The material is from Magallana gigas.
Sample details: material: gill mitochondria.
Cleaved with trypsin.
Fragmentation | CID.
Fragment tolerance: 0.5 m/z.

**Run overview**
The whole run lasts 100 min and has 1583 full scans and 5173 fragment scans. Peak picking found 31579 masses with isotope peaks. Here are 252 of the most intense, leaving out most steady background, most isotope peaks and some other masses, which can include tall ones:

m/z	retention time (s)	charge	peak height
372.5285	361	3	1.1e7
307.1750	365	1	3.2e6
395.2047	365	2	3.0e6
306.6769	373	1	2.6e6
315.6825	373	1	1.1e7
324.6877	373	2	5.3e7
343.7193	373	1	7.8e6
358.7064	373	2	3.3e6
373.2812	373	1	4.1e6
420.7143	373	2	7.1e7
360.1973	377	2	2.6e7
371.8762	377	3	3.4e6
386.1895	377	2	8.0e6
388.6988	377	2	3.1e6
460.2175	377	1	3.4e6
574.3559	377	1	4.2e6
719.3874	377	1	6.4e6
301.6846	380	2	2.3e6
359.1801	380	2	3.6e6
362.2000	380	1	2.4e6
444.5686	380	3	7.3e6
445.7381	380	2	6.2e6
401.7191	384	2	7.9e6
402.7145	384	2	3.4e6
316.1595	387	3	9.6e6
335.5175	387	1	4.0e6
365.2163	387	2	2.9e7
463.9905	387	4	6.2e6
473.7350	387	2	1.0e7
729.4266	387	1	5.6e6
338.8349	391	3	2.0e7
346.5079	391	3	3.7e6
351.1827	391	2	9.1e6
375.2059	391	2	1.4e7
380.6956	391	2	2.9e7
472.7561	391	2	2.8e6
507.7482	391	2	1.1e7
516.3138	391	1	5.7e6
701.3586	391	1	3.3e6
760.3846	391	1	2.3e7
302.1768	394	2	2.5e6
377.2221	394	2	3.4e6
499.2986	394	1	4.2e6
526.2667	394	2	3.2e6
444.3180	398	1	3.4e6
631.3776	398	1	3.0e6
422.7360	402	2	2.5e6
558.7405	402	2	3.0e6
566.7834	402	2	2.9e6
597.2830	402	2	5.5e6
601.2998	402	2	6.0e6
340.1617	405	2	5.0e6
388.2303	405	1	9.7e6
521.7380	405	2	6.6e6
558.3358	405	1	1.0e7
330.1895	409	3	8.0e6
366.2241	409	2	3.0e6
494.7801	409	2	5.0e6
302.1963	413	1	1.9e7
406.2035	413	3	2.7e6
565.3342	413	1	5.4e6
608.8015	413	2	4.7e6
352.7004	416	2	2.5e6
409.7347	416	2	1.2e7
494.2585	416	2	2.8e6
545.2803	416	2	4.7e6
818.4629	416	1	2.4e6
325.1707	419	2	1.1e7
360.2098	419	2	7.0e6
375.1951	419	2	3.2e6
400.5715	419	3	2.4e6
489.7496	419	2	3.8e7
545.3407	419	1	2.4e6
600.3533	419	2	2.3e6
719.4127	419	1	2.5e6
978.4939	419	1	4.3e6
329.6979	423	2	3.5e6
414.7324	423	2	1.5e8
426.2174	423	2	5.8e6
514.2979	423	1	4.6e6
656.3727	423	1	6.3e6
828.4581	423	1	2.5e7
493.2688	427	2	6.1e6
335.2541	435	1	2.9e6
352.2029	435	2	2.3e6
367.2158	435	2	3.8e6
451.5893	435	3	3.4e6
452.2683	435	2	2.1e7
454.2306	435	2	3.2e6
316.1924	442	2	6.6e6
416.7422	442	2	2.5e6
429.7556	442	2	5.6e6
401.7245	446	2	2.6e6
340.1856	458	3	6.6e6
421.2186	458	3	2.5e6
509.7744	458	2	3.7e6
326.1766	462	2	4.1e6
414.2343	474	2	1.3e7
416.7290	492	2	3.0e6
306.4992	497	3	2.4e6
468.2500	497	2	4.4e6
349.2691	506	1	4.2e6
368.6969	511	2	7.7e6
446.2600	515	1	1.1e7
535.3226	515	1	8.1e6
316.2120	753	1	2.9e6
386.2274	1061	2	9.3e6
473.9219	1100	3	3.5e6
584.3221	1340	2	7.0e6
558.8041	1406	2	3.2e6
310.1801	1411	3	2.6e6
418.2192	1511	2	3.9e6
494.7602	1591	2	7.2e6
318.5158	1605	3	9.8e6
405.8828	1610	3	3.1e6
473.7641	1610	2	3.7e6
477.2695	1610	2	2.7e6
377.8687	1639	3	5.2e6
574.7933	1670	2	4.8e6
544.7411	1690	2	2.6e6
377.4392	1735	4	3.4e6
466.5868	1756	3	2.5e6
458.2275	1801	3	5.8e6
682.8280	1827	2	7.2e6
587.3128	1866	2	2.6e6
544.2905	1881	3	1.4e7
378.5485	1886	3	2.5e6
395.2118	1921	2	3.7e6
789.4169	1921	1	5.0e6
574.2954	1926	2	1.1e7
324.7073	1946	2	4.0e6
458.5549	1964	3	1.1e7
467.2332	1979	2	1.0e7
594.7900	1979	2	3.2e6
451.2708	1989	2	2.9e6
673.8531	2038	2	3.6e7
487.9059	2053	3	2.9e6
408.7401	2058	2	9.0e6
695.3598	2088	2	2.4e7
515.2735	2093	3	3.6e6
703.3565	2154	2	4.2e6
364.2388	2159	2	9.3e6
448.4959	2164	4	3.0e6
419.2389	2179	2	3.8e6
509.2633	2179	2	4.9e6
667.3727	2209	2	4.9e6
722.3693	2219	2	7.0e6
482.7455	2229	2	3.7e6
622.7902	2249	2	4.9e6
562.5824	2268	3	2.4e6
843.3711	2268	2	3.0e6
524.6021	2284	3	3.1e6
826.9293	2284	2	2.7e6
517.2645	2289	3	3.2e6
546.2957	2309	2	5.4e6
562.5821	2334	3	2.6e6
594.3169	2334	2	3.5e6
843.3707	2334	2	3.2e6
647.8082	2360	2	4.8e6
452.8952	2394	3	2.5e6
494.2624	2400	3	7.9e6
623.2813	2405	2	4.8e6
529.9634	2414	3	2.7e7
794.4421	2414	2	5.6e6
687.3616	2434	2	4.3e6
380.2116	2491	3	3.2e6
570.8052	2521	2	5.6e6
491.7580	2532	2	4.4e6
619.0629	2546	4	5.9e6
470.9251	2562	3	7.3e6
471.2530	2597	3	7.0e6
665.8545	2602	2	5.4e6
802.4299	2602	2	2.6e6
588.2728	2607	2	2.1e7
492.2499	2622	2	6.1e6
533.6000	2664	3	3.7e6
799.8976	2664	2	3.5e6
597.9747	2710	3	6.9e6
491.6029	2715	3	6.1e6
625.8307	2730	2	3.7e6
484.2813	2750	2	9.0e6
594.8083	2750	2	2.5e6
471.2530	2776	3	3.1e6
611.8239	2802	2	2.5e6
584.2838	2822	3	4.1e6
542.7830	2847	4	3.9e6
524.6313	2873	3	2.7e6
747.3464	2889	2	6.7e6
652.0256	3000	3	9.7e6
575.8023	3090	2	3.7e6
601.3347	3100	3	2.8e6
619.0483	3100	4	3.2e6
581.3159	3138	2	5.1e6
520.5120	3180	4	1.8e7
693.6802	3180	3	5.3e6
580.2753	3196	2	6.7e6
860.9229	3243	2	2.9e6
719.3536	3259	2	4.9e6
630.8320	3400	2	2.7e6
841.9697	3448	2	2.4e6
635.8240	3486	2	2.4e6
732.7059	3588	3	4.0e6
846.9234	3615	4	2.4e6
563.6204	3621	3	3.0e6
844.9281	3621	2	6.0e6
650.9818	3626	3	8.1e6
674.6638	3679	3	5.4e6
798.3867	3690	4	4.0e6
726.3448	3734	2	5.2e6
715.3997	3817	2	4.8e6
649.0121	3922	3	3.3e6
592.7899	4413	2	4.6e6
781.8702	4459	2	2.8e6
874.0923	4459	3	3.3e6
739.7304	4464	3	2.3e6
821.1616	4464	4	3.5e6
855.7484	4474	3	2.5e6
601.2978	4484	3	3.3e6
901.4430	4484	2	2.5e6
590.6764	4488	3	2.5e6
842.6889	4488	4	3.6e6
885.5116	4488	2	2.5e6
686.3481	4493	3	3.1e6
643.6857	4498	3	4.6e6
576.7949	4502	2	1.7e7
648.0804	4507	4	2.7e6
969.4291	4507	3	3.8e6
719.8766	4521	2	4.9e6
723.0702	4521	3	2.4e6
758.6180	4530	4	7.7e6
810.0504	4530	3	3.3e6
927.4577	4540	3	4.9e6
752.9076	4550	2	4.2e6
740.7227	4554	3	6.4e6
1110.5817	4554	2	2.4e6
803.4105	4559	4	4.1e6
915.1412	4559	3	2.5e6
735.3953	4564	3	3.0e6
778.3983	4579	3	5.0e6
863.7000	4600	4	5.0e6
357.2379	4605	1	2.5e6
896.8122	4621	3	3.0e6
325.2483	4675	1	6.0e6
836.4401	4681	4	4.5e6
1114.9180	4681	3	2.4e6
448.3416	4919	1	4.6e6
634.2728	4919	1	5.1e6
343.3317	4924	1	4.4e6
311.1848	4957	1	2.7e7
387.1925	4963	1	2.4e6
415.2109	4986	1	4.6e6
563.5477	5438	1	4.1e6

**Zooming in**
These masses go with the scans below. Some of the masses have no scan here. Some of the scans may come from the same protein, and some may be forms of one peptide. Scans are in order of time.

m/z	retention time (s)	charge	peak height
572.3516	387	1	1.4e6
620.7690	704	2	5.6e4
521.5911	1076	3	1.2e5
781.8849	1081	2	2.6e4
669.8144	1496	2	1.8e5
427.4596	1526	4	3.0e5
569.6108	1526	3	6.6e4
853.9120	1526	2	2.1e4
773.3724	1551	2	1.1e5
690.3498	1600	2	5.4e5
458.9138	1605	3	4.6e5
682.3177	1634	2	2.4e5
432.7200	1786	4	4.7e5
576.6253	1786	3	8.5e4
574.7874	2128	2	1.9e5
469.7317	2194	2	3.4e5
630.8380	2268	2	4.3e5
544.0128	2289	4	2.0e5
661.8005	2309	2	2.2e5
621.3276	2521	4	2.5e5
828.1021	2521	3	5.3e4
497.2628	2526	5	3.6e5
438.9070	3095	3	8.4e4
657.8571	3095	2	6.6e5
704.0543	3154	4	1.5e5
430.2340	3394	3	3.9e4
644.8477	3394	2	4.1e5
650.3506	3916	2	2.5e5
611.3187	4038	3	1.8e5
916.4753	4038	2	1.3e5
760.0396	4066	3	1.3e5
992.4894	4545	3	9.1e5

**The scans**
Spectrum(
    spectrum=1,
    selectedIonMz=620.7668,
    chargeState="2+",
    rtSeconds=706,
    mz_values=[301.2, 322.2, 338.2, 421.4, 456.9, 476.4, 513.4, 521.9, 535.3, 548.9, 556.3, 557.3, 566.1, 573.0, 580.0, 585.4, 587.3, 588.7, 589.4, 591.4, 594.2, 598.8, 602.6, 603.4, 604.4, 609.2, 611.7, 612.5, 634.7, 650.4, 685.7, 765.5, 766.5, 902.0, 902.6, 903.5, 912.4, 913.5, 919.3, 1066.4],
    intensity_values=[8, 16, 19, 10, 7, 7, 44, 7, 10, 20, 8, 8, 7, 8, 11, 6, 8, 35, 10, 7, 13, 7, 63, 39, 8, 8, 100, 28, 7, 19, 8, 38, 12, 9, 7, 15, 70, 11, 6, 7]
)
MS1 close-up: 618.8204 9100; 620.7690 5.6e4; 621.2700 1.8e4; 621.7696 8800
Marked peaks:
- 611.7: p-H2O++
- 912.4: y7+
- 513.4: y8++
- 765.5: y6+
- 548.9: y9++
- 650.4: y5+
- 322.2: y2+
- 766.5: y6+ 13C
- 913.5: y7+ 13C
- 535.3: y4+
- 421.4: y3+
- 476.4: b5+
- 591.4: b6+
- 1066.4: b10+
- 456.9: y7++
ID: GSALM(+15.99)DDNVM(+15.99)R [0.99]

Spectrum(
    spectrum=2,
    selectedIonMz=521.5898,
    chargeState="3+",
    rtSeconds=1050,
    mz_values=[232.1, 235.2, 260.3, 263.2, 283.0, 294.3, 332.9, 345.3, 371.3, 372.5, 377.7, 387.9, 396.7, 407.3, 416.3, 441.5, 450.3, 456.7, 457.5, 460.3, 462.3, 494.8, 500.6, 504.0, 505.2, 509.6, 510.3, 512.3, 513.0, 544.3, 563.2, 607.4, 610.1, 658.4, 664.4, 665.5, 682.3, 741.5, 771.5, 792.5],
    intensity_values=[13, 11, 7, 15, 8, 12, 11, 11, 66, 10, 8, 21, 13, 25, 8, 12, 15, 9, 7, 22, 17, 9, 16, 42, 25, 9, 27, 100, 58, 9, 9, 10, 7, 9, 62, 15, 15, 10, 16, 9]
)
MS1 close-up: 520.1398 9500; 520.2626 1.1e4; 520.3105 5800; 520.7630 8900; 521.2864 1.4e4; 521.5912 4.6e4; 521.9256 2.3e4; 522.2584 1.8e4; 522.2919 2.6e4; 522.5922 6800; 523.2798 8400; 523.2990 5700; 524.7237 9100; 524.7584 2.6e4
Marked peaks:
- 664.4: y6+
- 510.3: y10++
- 460.3: y4+
- 771.5: b8+
- 450.3: b9++
- 682.3: y13++
- 665.5: y6+ 13C
- 232.1: y2+
- 396.7: y7++
- 332.9: y6++
- 345.3: y3+
- 607.4: y5+
- 544.3: b5+
- 792.5: y7+
- 658.4: b7+
- 416.3: b4+
- 610.1: b12++
ID: AKTDQGGLQGM(+15.99)DLGR [0.99]

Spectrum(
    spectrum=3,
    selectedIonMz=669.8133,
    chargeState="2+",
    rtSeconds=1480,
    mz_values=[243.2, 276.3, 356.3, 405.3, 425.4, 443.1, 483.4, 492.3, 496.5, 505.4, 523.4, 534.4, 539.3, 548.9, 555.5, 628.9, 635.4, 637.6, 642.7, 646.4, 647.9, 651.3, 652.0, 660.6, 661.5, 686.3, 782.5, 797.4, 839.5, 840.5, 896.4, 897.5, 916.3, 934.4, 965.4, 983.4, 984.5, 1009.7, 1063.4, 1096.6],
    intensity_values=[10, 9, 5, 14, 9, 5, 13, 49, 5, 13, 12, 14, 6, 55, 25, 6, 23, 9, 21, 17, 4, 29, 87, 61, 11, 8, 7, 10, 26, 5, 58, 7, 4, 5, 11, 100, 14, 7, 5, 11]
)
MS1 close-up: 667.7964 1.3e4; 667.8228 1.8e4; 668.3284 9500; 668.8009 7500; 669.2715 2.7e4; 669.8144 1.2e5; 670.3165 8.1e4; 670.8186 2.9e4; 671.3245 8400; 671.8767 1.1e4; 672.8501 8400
Marked peaks:
- 983.4: y9+
- 660.6: p-H2O++
- 896.4: y8+
- 548.9: y10++
- 492.3: y9++
- 839.5: y7+
- 635.4: y5+
- 405.3: y3+
- 984.5: y9+ 13C
- 534.4: y4+
- 483.4: b5-NH3+ or y9-H2O++
- 1096.6: y10+
- 243.2: b2+
- 276.3: y2+
- 425.4: b4-H2O+
- 686.3: b7-H2O+
- 897.5: y8+ 13C
- 782.5: y6+
- 539.3: b6-H2O+
- 1063.4: b10+
- 934.4: b9+
- 840.5: y7+ 13C
- 356.3: b3+
ID: ELISGGM(+15.99)TEETR [0.99]

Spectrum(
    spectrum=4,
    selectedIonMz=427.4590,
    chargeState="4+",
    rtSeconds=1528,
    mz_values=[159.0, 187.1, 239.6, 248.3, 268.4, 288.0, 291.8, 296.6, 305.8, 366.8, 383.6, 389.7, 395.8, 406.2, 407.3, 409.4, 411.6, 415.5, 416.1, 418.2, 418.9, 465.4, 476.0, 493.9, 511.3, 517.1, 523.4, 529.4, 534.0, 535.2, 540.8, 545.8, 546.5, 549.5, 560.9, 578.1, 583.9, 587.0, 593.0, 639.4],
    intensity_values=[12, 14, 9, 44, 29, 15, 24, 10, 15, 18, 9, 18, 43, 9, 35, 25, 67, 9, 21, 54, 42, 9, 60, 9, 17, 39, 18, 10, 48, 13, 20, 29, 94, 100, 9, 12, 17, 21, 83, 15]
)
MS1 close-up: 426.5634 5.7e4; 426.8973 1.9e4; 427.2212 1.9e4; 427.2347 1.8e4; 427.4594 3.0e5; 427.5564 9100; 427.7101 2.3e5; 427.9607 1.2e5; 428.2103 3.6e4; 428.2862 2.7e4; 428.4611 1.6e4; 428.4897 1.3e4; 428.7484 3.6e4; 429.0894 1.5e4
Marked peaks:
- 549.5: y9++
- 593.0: y10++
- 476.0: y8++
- 418.2: y7++
- 395.8: y10+++
- 517.1: y13+++
- 587.0: b11++
- 523.4: b5+
- 366.8: y9+++
- 305.8: b6++
- 159.0: b2+
- 529.4: b10++
- 493.9: b9++
- 406.2: b4-H2O+
ID: SAHQVSM(+15.99)DNADFLKK [0.99]

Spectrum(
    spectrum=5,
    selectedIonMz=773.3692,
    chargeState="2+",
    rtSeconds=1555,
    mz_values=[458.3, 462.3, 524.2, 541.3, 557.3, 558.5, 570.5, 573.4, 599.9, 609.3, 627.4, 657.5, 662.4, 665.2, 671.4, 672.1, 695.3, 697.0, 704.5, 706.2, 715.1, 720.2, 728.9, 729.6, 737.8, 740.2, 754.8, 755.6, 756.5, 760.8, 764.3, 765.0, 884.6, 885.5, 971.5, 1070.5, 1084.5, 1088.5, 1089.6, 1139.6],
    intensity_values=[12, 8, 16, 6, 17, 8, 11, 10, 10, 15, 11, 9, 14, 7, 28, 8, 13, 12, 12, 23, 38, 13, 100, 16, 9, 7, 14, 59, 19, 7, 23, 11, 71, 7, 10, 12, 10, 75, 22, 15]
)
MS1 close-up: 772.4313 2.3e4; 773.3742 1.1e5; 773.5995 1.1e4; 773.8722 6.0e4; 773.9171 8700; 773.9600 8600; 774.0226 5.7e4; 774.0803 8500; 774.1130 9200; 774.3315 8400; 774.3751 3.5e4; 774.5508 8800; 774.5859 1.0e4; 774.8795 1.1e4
Marked peaks: nothing assigned
ID: unidentified

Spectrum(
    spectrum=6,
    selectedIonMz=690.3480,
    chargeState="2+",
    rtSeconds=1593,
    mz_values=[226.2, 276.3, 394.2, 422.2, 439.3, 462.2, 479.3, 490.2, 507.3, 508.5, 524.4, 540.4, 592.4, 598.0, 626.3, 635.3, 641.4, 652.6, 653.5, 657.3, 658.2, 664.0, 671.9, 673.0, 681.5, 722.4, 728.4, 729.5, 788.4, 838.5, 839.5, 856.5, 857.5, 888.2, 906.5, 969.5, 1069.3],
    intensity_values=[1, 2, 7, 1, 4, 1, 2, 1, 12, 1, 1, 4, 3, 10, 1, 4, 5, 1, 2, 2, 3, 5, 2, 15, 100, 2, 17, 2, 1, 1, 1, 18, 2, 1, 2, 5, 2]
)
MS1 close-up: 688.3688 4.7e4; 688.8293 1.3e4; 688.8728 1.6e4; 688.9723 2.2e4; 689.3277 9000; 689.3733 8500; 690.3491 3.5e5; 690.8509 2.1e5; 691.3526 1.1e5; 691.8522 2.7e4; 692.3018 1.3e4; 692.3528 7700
Marked peaks:
- 681.5: p-H2O++
- 592.4: y5+
- 788.4: b8+
ID: LDSASSQVGLM(+15.99)QK [0.80]

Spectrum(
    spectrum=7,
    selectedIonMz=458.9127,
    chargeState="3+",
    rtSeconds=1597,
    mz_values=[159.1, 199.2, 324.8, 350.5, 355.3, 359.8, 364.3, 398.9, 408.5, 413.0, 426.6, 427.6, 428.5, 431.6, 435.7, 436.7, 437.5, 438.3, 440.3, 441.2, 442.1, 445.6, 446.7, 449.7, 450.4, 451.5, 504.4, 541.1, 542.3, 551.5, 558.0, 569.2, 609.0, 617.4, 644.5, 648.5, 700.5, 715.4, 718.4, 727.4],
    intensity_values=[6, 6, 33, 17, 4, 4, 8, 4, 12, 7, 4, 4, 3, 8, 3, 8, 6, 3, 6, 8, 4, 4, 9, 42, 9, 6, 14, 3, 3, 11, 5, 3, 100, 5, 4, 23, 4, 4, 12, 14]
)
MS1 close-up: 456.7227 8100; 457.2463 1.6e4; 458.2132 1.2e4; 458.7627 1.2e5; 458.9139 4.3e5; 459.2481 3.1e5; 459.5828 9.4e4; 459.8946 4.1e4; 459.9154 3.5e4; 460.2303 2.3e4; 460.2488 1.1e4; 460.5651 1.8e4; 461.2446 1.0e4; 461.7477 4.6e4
Marked peaks: nothing assigned
ID: no peptide assigned

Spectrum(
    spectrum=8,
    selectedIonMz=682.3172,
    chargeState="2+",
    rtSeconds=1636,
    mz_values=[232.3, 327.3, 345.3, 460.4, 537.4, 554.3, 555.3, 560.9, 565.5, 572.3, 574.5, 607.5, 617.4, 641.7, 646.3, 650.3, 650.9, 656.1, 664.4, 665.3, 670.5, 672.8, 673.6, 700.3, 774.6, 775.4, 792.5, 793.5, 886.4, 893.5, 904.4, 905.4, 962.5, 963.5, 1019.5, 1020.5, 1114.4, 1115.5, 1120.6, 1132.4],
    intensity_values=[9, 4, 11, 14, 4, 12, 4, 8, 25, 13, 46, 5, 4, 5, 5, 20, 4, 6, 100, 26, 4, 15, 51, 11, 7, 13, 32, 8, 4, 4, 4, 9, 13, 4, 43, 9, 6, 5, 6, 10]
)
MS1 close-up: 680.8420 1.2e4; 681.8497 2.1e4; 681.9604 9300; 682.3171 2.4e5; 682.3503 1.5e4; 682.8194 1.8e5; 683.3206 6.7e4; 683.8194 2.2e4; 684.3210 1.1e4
Relative to scan 2, this peptide measures about 199.13 Da lighter. The peaks in common include that scan's y2+, y4+, y5+, y6+ and y7+. Moved by the same mass: scan 2's b8+ to 572.3 (b6+ here).
Marked peaks:
- 664.4: y6+
- 673.6: p-H2O++
- 574.5: y11++
- 1019.5: y10+
- 792.5: y7+
- 665.3: y6+ 13C
- 565.5: y11-H2O++
- 460.4: y4+
- 962.5: y9+
- 775.4: y7-NH3+
- 572.3: b6+
- 554.3: b6-H2O+
- 345.3: y3+ or b3+
- 700.3: b7+
- 1132.4: b11+
- 232.3: y2+
- 1020.5: y10+ 13C
- 905.4: y8+
- 793.5: y7+ 13C
- 774.6: y7-H2O+
- 1114.4: b11-H2O+
- 646.3: y6-H2O+
- 607.5: y5+
- 963.5: y9+ 13C
- 886.4: b9-H2O+
- 904.4: b9+
ID: TDQGGLQGM(+15.99)DLGR [0.99]

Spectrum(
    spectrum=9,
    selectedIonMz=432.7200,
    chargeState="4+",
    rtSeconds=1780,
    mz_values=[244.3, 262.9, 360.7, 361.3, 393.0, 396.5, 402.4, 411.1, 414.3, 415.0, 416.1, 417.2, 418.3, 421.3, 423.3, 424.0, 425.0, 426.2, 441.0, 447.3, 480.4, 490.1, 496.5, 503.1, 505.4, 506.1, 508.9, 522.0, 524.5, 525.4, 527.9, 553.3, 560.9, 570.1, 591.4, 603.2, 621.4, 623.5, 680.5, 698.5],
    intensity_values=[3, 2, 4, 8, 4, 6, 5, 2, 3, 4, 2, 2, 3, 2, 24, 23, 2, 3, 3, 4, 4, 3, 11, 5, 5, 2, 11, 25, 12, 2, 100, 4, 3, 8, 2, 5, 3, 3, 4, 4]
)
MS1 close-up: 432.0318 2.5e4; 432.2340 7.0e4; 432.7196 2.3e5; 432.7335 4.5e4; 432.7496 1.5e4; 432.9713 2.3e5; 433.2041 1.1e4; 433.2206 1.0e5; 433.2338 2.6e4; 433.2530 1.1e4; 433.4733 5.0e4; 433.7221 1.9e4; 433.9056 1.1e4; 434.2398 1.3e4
Marked peaks:
- 527.9: y13+++
- 522.0: y13-H2O+++ or y13-NH3+++
- 423.3: y10+++
- 524.5: y4+
- 496.5: y8-H2O++
- 508.9: y12+++
- 361.3: y3+
- 570.1: y9++
- 505.4: y8++
- 698.5: y11++
- 623.5: y5+
- 441.0: y7++
- 525.4: y4+ 13C
ID: FGKEQEEEKVYSVR [0.99]

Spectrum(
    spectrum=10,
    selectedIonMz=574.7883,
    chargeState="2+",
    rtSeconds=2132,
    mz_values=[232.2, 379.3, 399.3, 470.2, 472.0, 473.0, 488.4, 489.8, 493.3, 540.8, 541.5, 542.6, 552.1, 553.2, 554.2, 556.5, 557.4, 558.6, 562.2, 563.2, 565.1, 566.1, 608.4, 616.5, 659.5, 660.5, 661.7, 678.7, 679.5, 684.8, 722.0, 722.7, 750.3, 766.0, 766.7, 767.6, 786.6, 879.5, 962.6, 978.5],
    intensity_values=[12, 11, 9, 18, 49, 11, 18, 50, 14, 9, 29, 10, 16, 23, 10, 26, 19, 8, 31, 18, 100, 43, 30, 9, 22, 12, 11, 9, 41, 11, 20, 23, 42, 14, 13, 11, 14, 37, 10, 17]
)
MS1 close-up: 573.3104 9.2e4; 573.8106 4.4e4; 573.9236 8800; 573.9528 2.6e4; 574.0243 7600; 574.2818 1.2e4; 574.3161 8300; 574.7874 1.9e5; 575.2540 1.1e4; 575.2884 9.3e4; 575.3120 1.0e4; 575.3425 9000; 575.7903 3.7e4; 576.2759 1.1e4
Marked peaks: nothing assigned
ID: not identified

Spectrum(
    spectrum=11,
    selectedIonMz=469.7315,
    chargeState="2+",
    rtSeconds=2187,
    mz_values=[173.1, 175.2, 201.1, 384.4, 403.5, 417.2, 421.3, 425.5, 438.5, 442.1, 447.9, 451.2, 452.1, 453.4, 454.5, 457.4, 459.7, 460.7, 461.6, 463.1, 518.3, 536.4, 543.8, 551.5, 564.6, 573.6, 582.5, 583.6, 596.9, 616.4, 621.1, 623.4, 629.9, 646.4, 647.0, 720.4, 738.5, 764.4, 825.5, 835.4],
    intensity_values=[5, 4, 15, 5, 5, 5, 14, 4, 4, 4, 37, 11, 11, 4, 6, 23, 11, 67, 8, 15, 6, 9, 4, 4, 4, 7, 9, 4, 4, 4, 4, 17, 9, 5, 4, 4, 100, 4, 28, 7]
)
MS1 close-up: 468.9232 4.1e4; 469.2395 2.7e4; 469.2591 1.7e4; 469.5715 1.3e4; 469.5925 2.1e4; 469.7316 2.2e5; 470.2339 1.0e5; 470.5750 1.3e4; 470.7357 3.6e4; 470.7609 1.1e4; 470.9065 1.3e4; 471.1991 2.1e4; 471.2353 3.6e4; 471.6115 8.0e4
Marked peaks:
- 738.5: y6+
- 460.7: p-H2O++
- 825.5: y7+
- 623.4: y5+
- 201.1: b2+
- 421.3: y3+
- 536.4: y4+
- 764.4: b7+
- 720.4: y6-H2O+
- 175.2: y1+
ID: LSDSDFVR [0.99]

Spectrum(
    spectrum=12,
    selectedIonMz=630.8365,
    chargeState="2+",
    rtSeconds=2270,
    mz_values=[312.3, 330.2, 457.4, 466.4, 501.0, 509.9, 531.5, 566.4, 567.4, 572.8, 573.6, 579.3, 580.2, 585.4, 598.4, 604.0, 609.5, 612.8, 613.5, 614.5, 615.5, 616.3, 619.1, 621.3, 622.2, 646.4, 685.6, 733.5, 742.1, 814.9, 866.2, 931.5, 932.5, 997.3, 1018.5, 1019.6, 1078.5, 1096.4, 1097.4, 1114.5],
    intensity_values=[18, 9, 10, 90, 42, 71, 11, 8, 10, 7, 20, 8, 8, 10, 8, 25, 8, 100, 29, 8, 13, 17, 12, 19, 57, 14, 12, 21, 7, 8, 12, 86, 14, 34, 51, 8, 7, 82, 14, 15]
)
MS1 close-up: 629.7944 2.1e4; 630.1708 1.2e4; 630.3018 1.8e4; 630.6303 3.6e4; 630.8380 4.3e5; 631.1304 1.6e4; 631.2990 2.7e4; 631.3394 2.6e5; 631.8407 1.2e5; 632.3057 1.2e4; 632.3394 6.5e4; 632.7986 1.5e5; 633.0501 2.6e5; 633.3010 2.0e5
Marked peaks:
- 466.4: y9++
- 931.5: y9+
- 509.9: y10++
- 622.2: p-H2O++
- 1018.5: y10+
- 733.5: y7+
- 312.3: b3-H2O+
- 1114.5: b11+
- 646.4: y6+
- 932.5: y9+ 13C
- 615.5: b6+
- 531.5: y5+
- 457.4: y9-H2O++
- 330.2: b3+
- 566.4: y11++
- 1019.6: y10+ 13C
ID: ELSPTSDTALVK [0.99]

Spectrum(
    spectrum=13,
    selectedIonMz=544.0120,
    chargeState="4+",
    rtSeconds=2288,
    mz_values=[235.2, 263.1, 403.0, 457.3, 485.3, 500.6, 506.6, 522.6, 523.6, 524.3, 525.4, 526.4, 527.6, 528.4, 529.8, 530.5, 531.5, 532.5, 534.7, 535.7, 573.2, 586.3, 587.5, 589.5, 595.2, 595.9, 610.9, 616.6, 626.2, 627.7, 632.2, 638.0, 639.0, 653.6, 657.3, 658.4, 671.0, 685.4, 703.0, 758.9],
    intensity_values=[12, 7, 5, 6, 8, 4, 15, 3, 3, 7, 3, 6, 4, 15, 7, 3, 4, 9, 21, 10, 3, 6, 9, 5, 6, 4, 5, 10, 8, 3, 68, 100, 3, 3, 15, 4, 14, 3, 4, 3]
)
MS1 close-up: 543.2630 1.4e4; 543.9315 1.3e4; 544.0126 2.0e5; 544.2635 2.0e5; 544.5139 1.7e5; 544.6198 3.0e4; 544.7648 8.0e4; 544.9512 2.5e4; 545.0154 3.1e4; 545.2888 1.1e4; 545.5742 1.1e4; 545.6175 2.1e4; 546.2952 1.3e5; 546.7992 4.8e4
Marked peaks: nothing assigned
ID: no confident match

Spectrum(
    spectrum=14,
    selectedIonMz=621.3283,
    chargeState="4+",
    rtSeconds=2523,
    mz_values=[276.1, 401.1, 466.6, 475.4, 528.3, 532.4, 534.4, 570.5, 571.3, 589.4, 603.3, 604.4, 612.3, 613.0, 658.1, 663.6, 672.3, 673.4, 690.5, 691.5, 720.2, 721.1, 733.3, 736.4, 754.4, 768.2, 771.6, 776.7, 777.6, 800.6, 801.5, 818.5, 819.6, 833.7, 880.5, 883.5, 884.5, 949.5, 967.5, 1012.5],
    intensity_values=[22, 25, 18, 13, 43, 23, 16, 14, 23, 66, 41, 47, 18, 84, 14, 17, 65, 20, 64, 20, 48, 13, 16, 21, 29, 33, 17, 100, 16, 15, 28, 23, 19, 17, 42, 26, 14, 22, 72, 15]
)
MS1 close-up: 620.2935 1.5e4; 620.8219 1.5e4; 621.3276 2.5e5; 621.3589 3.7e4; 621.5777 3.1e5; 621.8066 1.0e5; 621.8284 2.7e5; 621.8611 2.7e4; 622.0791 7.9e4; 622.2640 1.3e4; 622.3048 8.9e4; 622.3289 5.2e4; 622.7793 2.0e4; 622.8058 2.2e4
Marked peaks:
- 776.7: b13++
- 672.3: y12++
- 690.5: y6+
- 720.2: b12++
- 603.3: y5+
- 754.4: b6+
- 801.5: y7-NH3+
- 883.5: b7+
- 532.4: y4+
- 818.5: y7+
- 736.4: b6-H2O+ or y13++
- 691.5: y6+ 13C
- 466.6: y8++
- 733.3: y19+++
- 534.4: y14+++
- 800.6: y14++
- 1012.5: b8+
- 658.1: y17+++
- 884.5: b7+ 13C
ID: ERPELEEEKNALIIQSADNKR [0.99]

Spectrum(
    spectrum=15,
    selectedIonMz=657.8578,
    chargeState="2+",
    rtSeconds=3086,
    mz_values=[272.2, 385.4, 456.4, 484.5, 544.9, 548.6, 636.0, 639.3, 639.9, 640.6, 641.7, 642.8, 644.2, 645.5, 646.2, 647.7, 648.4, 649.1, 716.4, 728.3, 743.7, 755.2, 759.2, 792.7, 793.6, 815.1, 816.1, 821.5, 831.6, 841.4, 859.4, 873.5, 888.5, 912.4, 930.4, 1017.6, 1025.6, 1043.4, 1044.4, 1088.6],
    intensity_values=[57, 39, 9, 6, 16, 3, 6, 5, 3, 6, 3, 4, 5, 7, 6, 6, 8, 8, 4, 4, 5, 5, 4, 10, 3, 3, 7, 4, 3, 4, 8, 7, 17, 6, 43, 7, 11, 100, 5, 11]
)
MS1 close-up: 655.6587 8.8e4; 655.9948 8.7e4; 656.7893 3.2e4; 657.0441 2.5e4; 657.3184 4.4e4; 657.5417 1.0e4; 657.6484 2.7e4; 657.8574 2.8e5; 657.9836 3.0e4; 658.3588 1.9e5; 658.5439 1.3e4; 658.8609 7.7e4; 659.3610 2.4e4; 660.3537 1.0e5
Marked peaks:
- 1043.4: b10+
- 272.2: y2+
- 930.4: b9+
- 385.4: y3+
- 888.5: y8+
- 544.9: y10++
- 1025.6: b10-H2O+
- 1088.6: y10+
- 456.4: y4+
- 649.1: p-H2O++
- 859.4: b8+
- 1017.6: y9+
- 912.4: b9-H2O+
- 484.5: b5+
- 1044.4: b10+ 13C
- 716.4: y6+
- 841.4: b8-H2O+
- 728.3: b7-H2O+
- 831.6: y7+
ID: LLAEGDM(+15.99)IAIPR [0.99]

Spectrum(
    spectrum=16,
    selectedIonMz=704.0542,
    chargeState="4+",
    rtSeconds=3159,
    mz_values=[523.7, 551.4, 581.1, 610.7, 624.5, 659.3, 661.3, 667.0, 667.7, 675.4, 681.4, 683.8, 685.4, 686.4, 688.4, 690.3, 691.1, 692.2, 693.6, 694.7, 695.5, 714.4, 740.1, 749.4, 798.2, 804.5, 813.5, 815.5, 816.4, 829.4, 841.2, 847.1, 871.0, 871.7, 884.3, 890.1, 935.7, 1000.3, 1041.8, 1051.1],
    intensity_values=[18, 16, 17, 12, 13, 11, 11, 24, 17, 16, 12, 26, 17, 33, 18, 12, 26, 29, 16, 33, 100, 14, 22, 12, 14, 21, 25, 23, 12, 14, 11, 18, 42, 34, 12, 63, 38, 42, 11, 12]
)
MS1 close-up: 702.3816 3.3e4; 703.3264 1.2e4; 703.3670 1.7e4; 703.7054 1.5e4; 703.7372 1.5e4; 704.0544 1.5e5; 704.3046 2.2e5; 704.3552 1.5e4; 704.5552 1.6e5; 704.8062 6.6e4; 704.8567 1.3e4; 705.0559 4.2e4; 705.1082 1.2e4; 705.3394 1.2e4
Marked peaks:
- 871.0: b14++
- 1000.3: b16++
- 935.7: b15++
- 813.5: b13++
- 815.5: y6+
- 740.1: b12++
- 675.4: b11++
- 551.4: y4+
- 714.4: y5+
- 816.4: y6+ 13C
ID: FSDKNEEKELEEFDEETYM(+15.99)EQK [0.99]

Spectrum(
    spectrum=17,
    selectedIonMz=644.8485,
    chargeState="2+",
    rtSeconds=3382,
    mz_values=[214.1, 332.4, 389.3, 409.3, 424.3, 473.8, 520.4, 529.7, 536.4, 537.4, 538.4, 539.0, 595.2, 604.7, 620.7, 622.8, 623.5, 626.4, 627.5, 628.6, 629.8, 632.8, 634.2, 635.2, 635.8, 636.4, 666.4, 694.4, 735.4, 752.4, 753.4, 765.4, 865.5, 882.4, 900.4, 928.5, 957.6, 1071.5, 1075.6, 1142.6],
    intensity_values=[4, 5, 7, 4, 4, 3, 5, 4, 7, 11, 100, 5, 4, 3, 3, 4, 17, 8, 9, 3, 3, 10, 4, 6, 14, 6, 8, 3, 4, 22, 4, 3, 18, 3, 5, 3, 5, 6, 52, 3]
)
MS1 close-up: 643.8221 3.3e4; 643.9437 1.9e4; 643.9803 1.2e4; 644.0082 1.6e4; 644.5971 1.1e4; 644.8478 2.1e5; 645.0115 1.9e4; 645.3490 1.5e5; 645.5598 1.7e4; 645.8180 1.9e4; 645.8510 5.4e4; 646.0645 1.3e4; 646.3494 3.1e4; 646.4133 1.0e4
Marked peaks:
- 538.4: y10++
- 1075.6: y10+
- 752.4: y7+
- 865.5: y8+
- 623.5: y6+
- 635.8: p-H2O++
- 537.4: b5+
- 666.4: b6+
- 536.4: y5+
- 389.3: y4+
- 1071.5: b10+
- 957.6: b9+
- 520.4: b5-NH3+
- 900.4: b8+
- 214.1: b2+
- 424.3: b4+
- 753.4: b7+
- 882.4: b8-H2O+
- 1142.6: b11+
ID: VNPLLESFGNAK [0.99]

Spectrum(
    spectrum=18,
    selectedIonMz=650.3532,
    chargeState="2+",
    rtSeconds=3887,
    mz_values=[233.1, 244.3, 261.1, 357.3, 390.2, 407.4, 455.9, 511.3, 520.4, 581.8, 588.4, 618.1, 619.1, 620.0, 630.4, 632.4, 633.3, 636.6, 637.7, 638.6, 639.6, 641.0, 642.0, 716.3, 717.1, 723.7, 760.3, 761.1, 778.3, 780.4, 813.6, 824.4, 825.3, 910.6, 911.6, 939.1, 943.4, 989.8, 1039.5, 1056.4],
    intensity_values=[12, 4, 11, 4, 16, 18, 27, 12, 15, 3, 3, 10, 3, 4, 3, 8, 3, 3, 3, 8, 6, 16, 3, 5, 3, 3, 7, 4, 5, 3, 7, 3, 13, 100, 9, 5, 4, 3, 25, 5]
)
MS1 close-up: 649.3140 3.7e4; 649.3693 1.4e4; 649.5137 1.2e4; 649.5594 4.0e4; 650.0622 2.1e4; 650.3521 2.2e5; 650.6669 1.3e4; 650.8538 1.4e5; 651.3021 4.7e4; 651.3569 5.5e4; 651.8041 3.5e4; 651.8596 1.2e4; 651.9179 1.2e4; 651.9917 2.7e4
Marked peaks:
- 910.6: y8+
- 455.9: y8++
- 1039.5: y9+
- 407.4: y7++
- 641.0: p-H2O++
- 390.2: b3+
- 520.4: y9++
- 233.1: a2+
- 511.3: y9-H2O++
- 261.1: b2+
- 911.6: y8+ 13C
- 813.6: y7+
- 716.3: y6+
- 1056.4: b9+
- 943.4: b8+
- 357.3: y3+
- 244.3: y2+
- 717.1: y6+ 13C
ID: FIEPPPFDLPK [0.99]

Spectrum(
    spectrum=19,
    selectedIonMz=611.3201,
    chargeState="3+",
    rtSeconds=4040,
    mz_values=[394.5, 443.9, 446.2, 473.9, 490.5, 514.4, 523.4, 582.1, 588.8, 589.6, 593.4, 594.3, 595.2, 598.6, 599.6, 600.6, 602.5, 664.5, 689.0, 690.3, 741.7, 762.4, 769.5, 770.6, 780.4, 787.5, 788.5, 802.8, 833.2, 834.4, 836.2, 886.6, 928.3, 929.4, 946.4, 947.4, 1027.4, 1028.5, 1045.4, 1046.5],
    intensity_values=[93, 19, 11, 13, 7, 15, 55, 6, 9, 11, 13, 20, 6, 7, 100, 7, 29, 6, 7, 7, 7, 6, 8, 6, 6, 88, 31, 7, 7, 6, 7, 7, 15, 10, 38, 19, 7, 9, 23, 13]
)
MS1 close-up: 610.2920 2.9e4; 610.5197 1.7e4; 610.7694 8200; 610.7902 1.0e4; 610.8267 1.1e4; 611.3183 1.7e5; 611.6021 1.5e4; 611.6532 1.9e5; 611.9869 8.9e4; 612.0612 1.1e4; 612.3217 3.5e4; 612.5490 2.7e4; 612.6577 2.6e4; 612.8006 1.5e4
Marked peaks:
- 394.5: y7++
- 787.5: y7+
- 523.4: b9++
- 946.4: b8+
- 788.5: y7+ 13C
- 1045.4: b9+
- 443.9: y8++
- 947.4: b8+ 13C
- 514.4: b9-H2O++
- 928.3: b8-H2O+
- 1046.5: b9+ 13C
- 473.9: b8++
- 929.4: b8-H2O+ 13C
- 1028.5: b9-NH3+
- 769.5: y7-H2O+
- 833.2: b7+
- 886.6: y8+
- 1027.4: b9-H2O+
- 690.3: y6+
ID: EAEFNEIIVPTVDTVR [0.90]

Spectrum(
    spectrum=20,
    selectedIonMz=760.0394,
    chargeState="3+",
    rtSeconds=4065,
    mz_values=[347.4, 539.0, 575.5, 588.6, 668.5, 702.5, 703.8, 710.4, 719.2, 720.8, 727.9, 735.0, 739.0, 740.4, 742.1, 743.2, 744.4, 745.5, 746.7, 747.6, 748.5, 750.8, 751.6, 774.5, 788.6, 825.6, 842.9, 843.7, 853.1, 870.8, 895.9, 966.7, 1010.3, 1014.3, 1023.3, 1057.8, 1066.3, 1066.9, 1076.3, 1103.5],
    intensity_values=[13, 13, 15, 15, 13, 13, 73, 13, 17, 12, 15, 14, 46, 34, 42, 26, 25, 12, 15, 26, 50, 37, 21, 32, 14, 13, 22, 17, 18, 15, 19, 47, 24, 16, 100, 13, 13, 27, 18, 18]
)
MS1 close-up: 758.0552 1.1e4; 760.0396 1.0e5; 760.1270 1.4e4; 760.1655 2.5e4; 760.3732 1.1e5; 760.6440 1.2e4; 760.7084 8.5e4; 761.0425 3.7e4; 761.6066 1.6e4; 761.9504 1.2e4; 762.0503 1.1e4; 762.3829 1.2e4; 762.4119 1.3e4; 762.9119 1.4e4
Marked peaks:
- 1023.3: b21++
- 703.8: b15++
- 966.7: b20++
- 774.5: y7+
- 1066.9: b22++
- 1076.3: b12+
- 1103.5: y10+
- 588.6: b13++
- 575.5: y5+
- 788.6: b17++
- 539.0: b12++
- 347.4: y3+
ID: ASSGGGKSTDEVVDDVAQDILSK [0.90]

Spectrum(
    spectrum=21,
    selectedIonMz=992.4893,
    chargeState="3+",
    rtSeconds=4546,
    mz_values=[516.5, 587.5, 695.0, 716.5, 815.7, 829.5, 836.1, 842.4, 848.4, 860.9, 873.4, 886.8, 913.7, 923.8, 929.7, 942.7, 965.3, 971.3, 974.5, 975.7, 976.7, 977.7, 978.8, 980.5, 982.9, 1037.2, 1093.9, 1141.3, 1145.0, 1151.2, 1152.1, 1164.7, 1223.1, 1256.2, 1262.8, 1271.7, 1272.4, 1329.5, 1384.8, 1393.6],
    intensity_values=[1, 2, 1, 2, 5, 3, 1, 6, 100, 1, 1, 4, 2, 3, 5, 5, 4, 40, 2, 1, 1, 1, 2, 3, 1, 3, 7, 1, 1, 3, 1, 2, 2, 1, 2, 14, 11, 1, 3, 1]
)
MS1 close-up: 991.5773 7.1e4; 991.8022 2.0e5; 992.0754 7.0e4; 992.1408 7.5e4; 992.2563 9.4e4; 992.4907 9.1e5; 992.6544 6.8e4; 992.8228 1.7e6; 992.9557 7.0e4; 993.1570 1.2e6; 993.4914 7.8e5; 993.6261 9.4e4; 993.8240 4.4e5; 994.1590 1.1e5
Marked peaks:
- 848.4: y23+++
- 1093.9: y19++
- 815.7: y14++
- 942.7: y8+
- 886.8: y24+++
- 829.5: y7+
- 1151.2: y20++
- 1037.2: y18++
- 1384.8: y25-H2O++
- 587.5: y5+
- 716.5: y6+
ID: (+42.01)-M(+15.99)EDPGSDLSQLDKLTEESILEAVKNR [0.99]

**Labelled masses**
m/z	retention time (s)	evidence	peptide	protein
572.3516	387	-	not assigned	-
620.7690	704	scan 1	GSALM(+15.99)DDNVM(+15.99)R	chitin synthase (A0A8W8N3M5)
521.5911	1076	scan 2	AKTDQGGLQGM(+15.99)DLGR	chitin synthase (A0A8W8N3M5)
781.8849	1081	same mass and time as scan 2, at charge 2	AKTDQGGLQGM(+15.99)DLGR	chitin synthase (A0A8W8N3M5)
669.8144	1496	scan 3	ELISGGM(+15.99)TEETR	Dynein axonemal heavy chain 12 (A0A8W8L293)
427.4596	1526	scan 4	SAHQVSM(+15.99)DNADFLKK	chitin synthase (A0A8W8N3M5)
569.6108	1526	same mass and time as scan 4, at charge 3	SAHQVSM(+15.99)DNADFLKK	chitin synthase (A0A8W8N3M5)
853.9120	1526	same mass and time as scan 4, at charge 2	SAHQVSM(+15.99)DNADFLKK	chitin synthase (A0A8W8N3M5)
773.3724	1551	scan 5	not assigned	-
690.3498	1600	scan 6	LDSASSQVGLM(+15.99)QK (uncertain)	Dynein axonemal heavy chain 12 (A0A8W8L293), if the peptide is right
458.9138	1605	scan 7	not assigned	-
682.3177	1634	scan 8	TDQGGLQGM(+15.99)DLGR	chitin synthase (A0A8W8N3M5)
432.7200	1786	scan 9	FGKEQEEEKVYSVR	Uncharacterized protein (A0A8W8NCG2)
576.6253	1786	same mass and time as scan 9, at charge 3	FGKEQEEEKVYSVR	Uncharacterized protein (A0A8W8NCG2)
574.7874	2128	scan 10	not assigned	-
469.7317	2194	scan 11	LSDSDFVR	Dynein axonemal heavy chain 12 (A0A8W8L293)
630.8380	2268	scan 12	ELSPTSDTALVK	Dynein axonemal heavy chain 12 (A0A8W8L293)
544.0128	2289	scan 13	not assigned	-
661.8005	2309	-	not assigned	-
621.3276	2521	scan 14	ERPELEEEKNALIIQSADNKR	Dynein axonemal heavy chain 12 (A0A8W8L293)
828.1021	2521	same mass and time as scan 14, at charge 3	ERPELEEEKNALIIQSADNKR	Dynein axonemal heavy chain 12 (A0A8W8L293)
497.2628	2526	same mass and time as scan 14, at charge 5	ERPELEEEKNALIIQSADNKR	Dynein axonemal heavy chain 12 (A0A8W8L293)
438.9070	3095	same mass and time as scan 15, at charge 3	LLAEGDM(+15.99)IAIPR	Uncharacterized protein (A0A8W8NCG2)
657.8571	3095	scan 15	LLAEGDM(+15.99)IAIPR	Uncharacterized protein (A0A8W8NCG2)
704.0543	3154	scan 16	FSDKNEEKELEEFDEETYM(+15.99)EQK	chitin synthase (A0A8W8N3M5)
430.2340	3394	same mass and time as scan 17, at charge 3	VNPLLESFGNAK	chitin synthase (A0A8W8N3M5)
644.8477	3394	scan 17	VNPLLESFGNAK	chitin synthase (A0A8W8N3M5)
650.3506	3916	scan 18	FIEPPPFDLPK	Dynein axonemal heavy chain 12 (A0A8W8L293)
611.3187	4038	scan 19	EAEFNEIIVPTVDTVR	Dynein axonemal heavy chain 12 (A0A8W8L293)
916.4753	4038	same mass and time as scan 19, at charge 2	EAEFNEIIVPTVDTVR	Dynein axonemal heavy chain 12 (A0A8W8L293)
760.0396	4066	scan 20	ASSGGGKSTDEVVDDVAQDILSK	Dynein axonemal heavy chain 12 (A0A8W8L293)
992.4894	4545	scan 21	(+42.01)-M(+15.99)EDPGSDLSQLDKLTEESILEAVKNR	chitin synthase (A0A8W8N3M5)

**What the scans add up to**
- Scans 1, 2, 4, 8, 16, 17 and 21: 7 peptides of chitin synthase (A0A8W8N3M5, Magallana gigas). These scans cover residues 1-26, 132-143, 573-587, 1705-1715, 2064-2085 and 2348-2362 of its 2457 residues.
- Scans 3, 11, 12, 14, 18, 19 and 20: 7 peptides of Dynein axonemal heavy chain 12 (A0A8W8L293, Magallana gigas). These scans cover residues 1794-1805, 1866-1877, 1932-1947, 3004-3011, 3111-3131, 3398-3408 and 3728-3750 of its 4015 residues. Scan 6 may belong here too.
- Scans 9 and 15: 2 peptides of Uncharacterized protein (A0A8W8NCG2, Magallana gigas). These scans cover residues 66-79 and 312-323 of its 344 residues.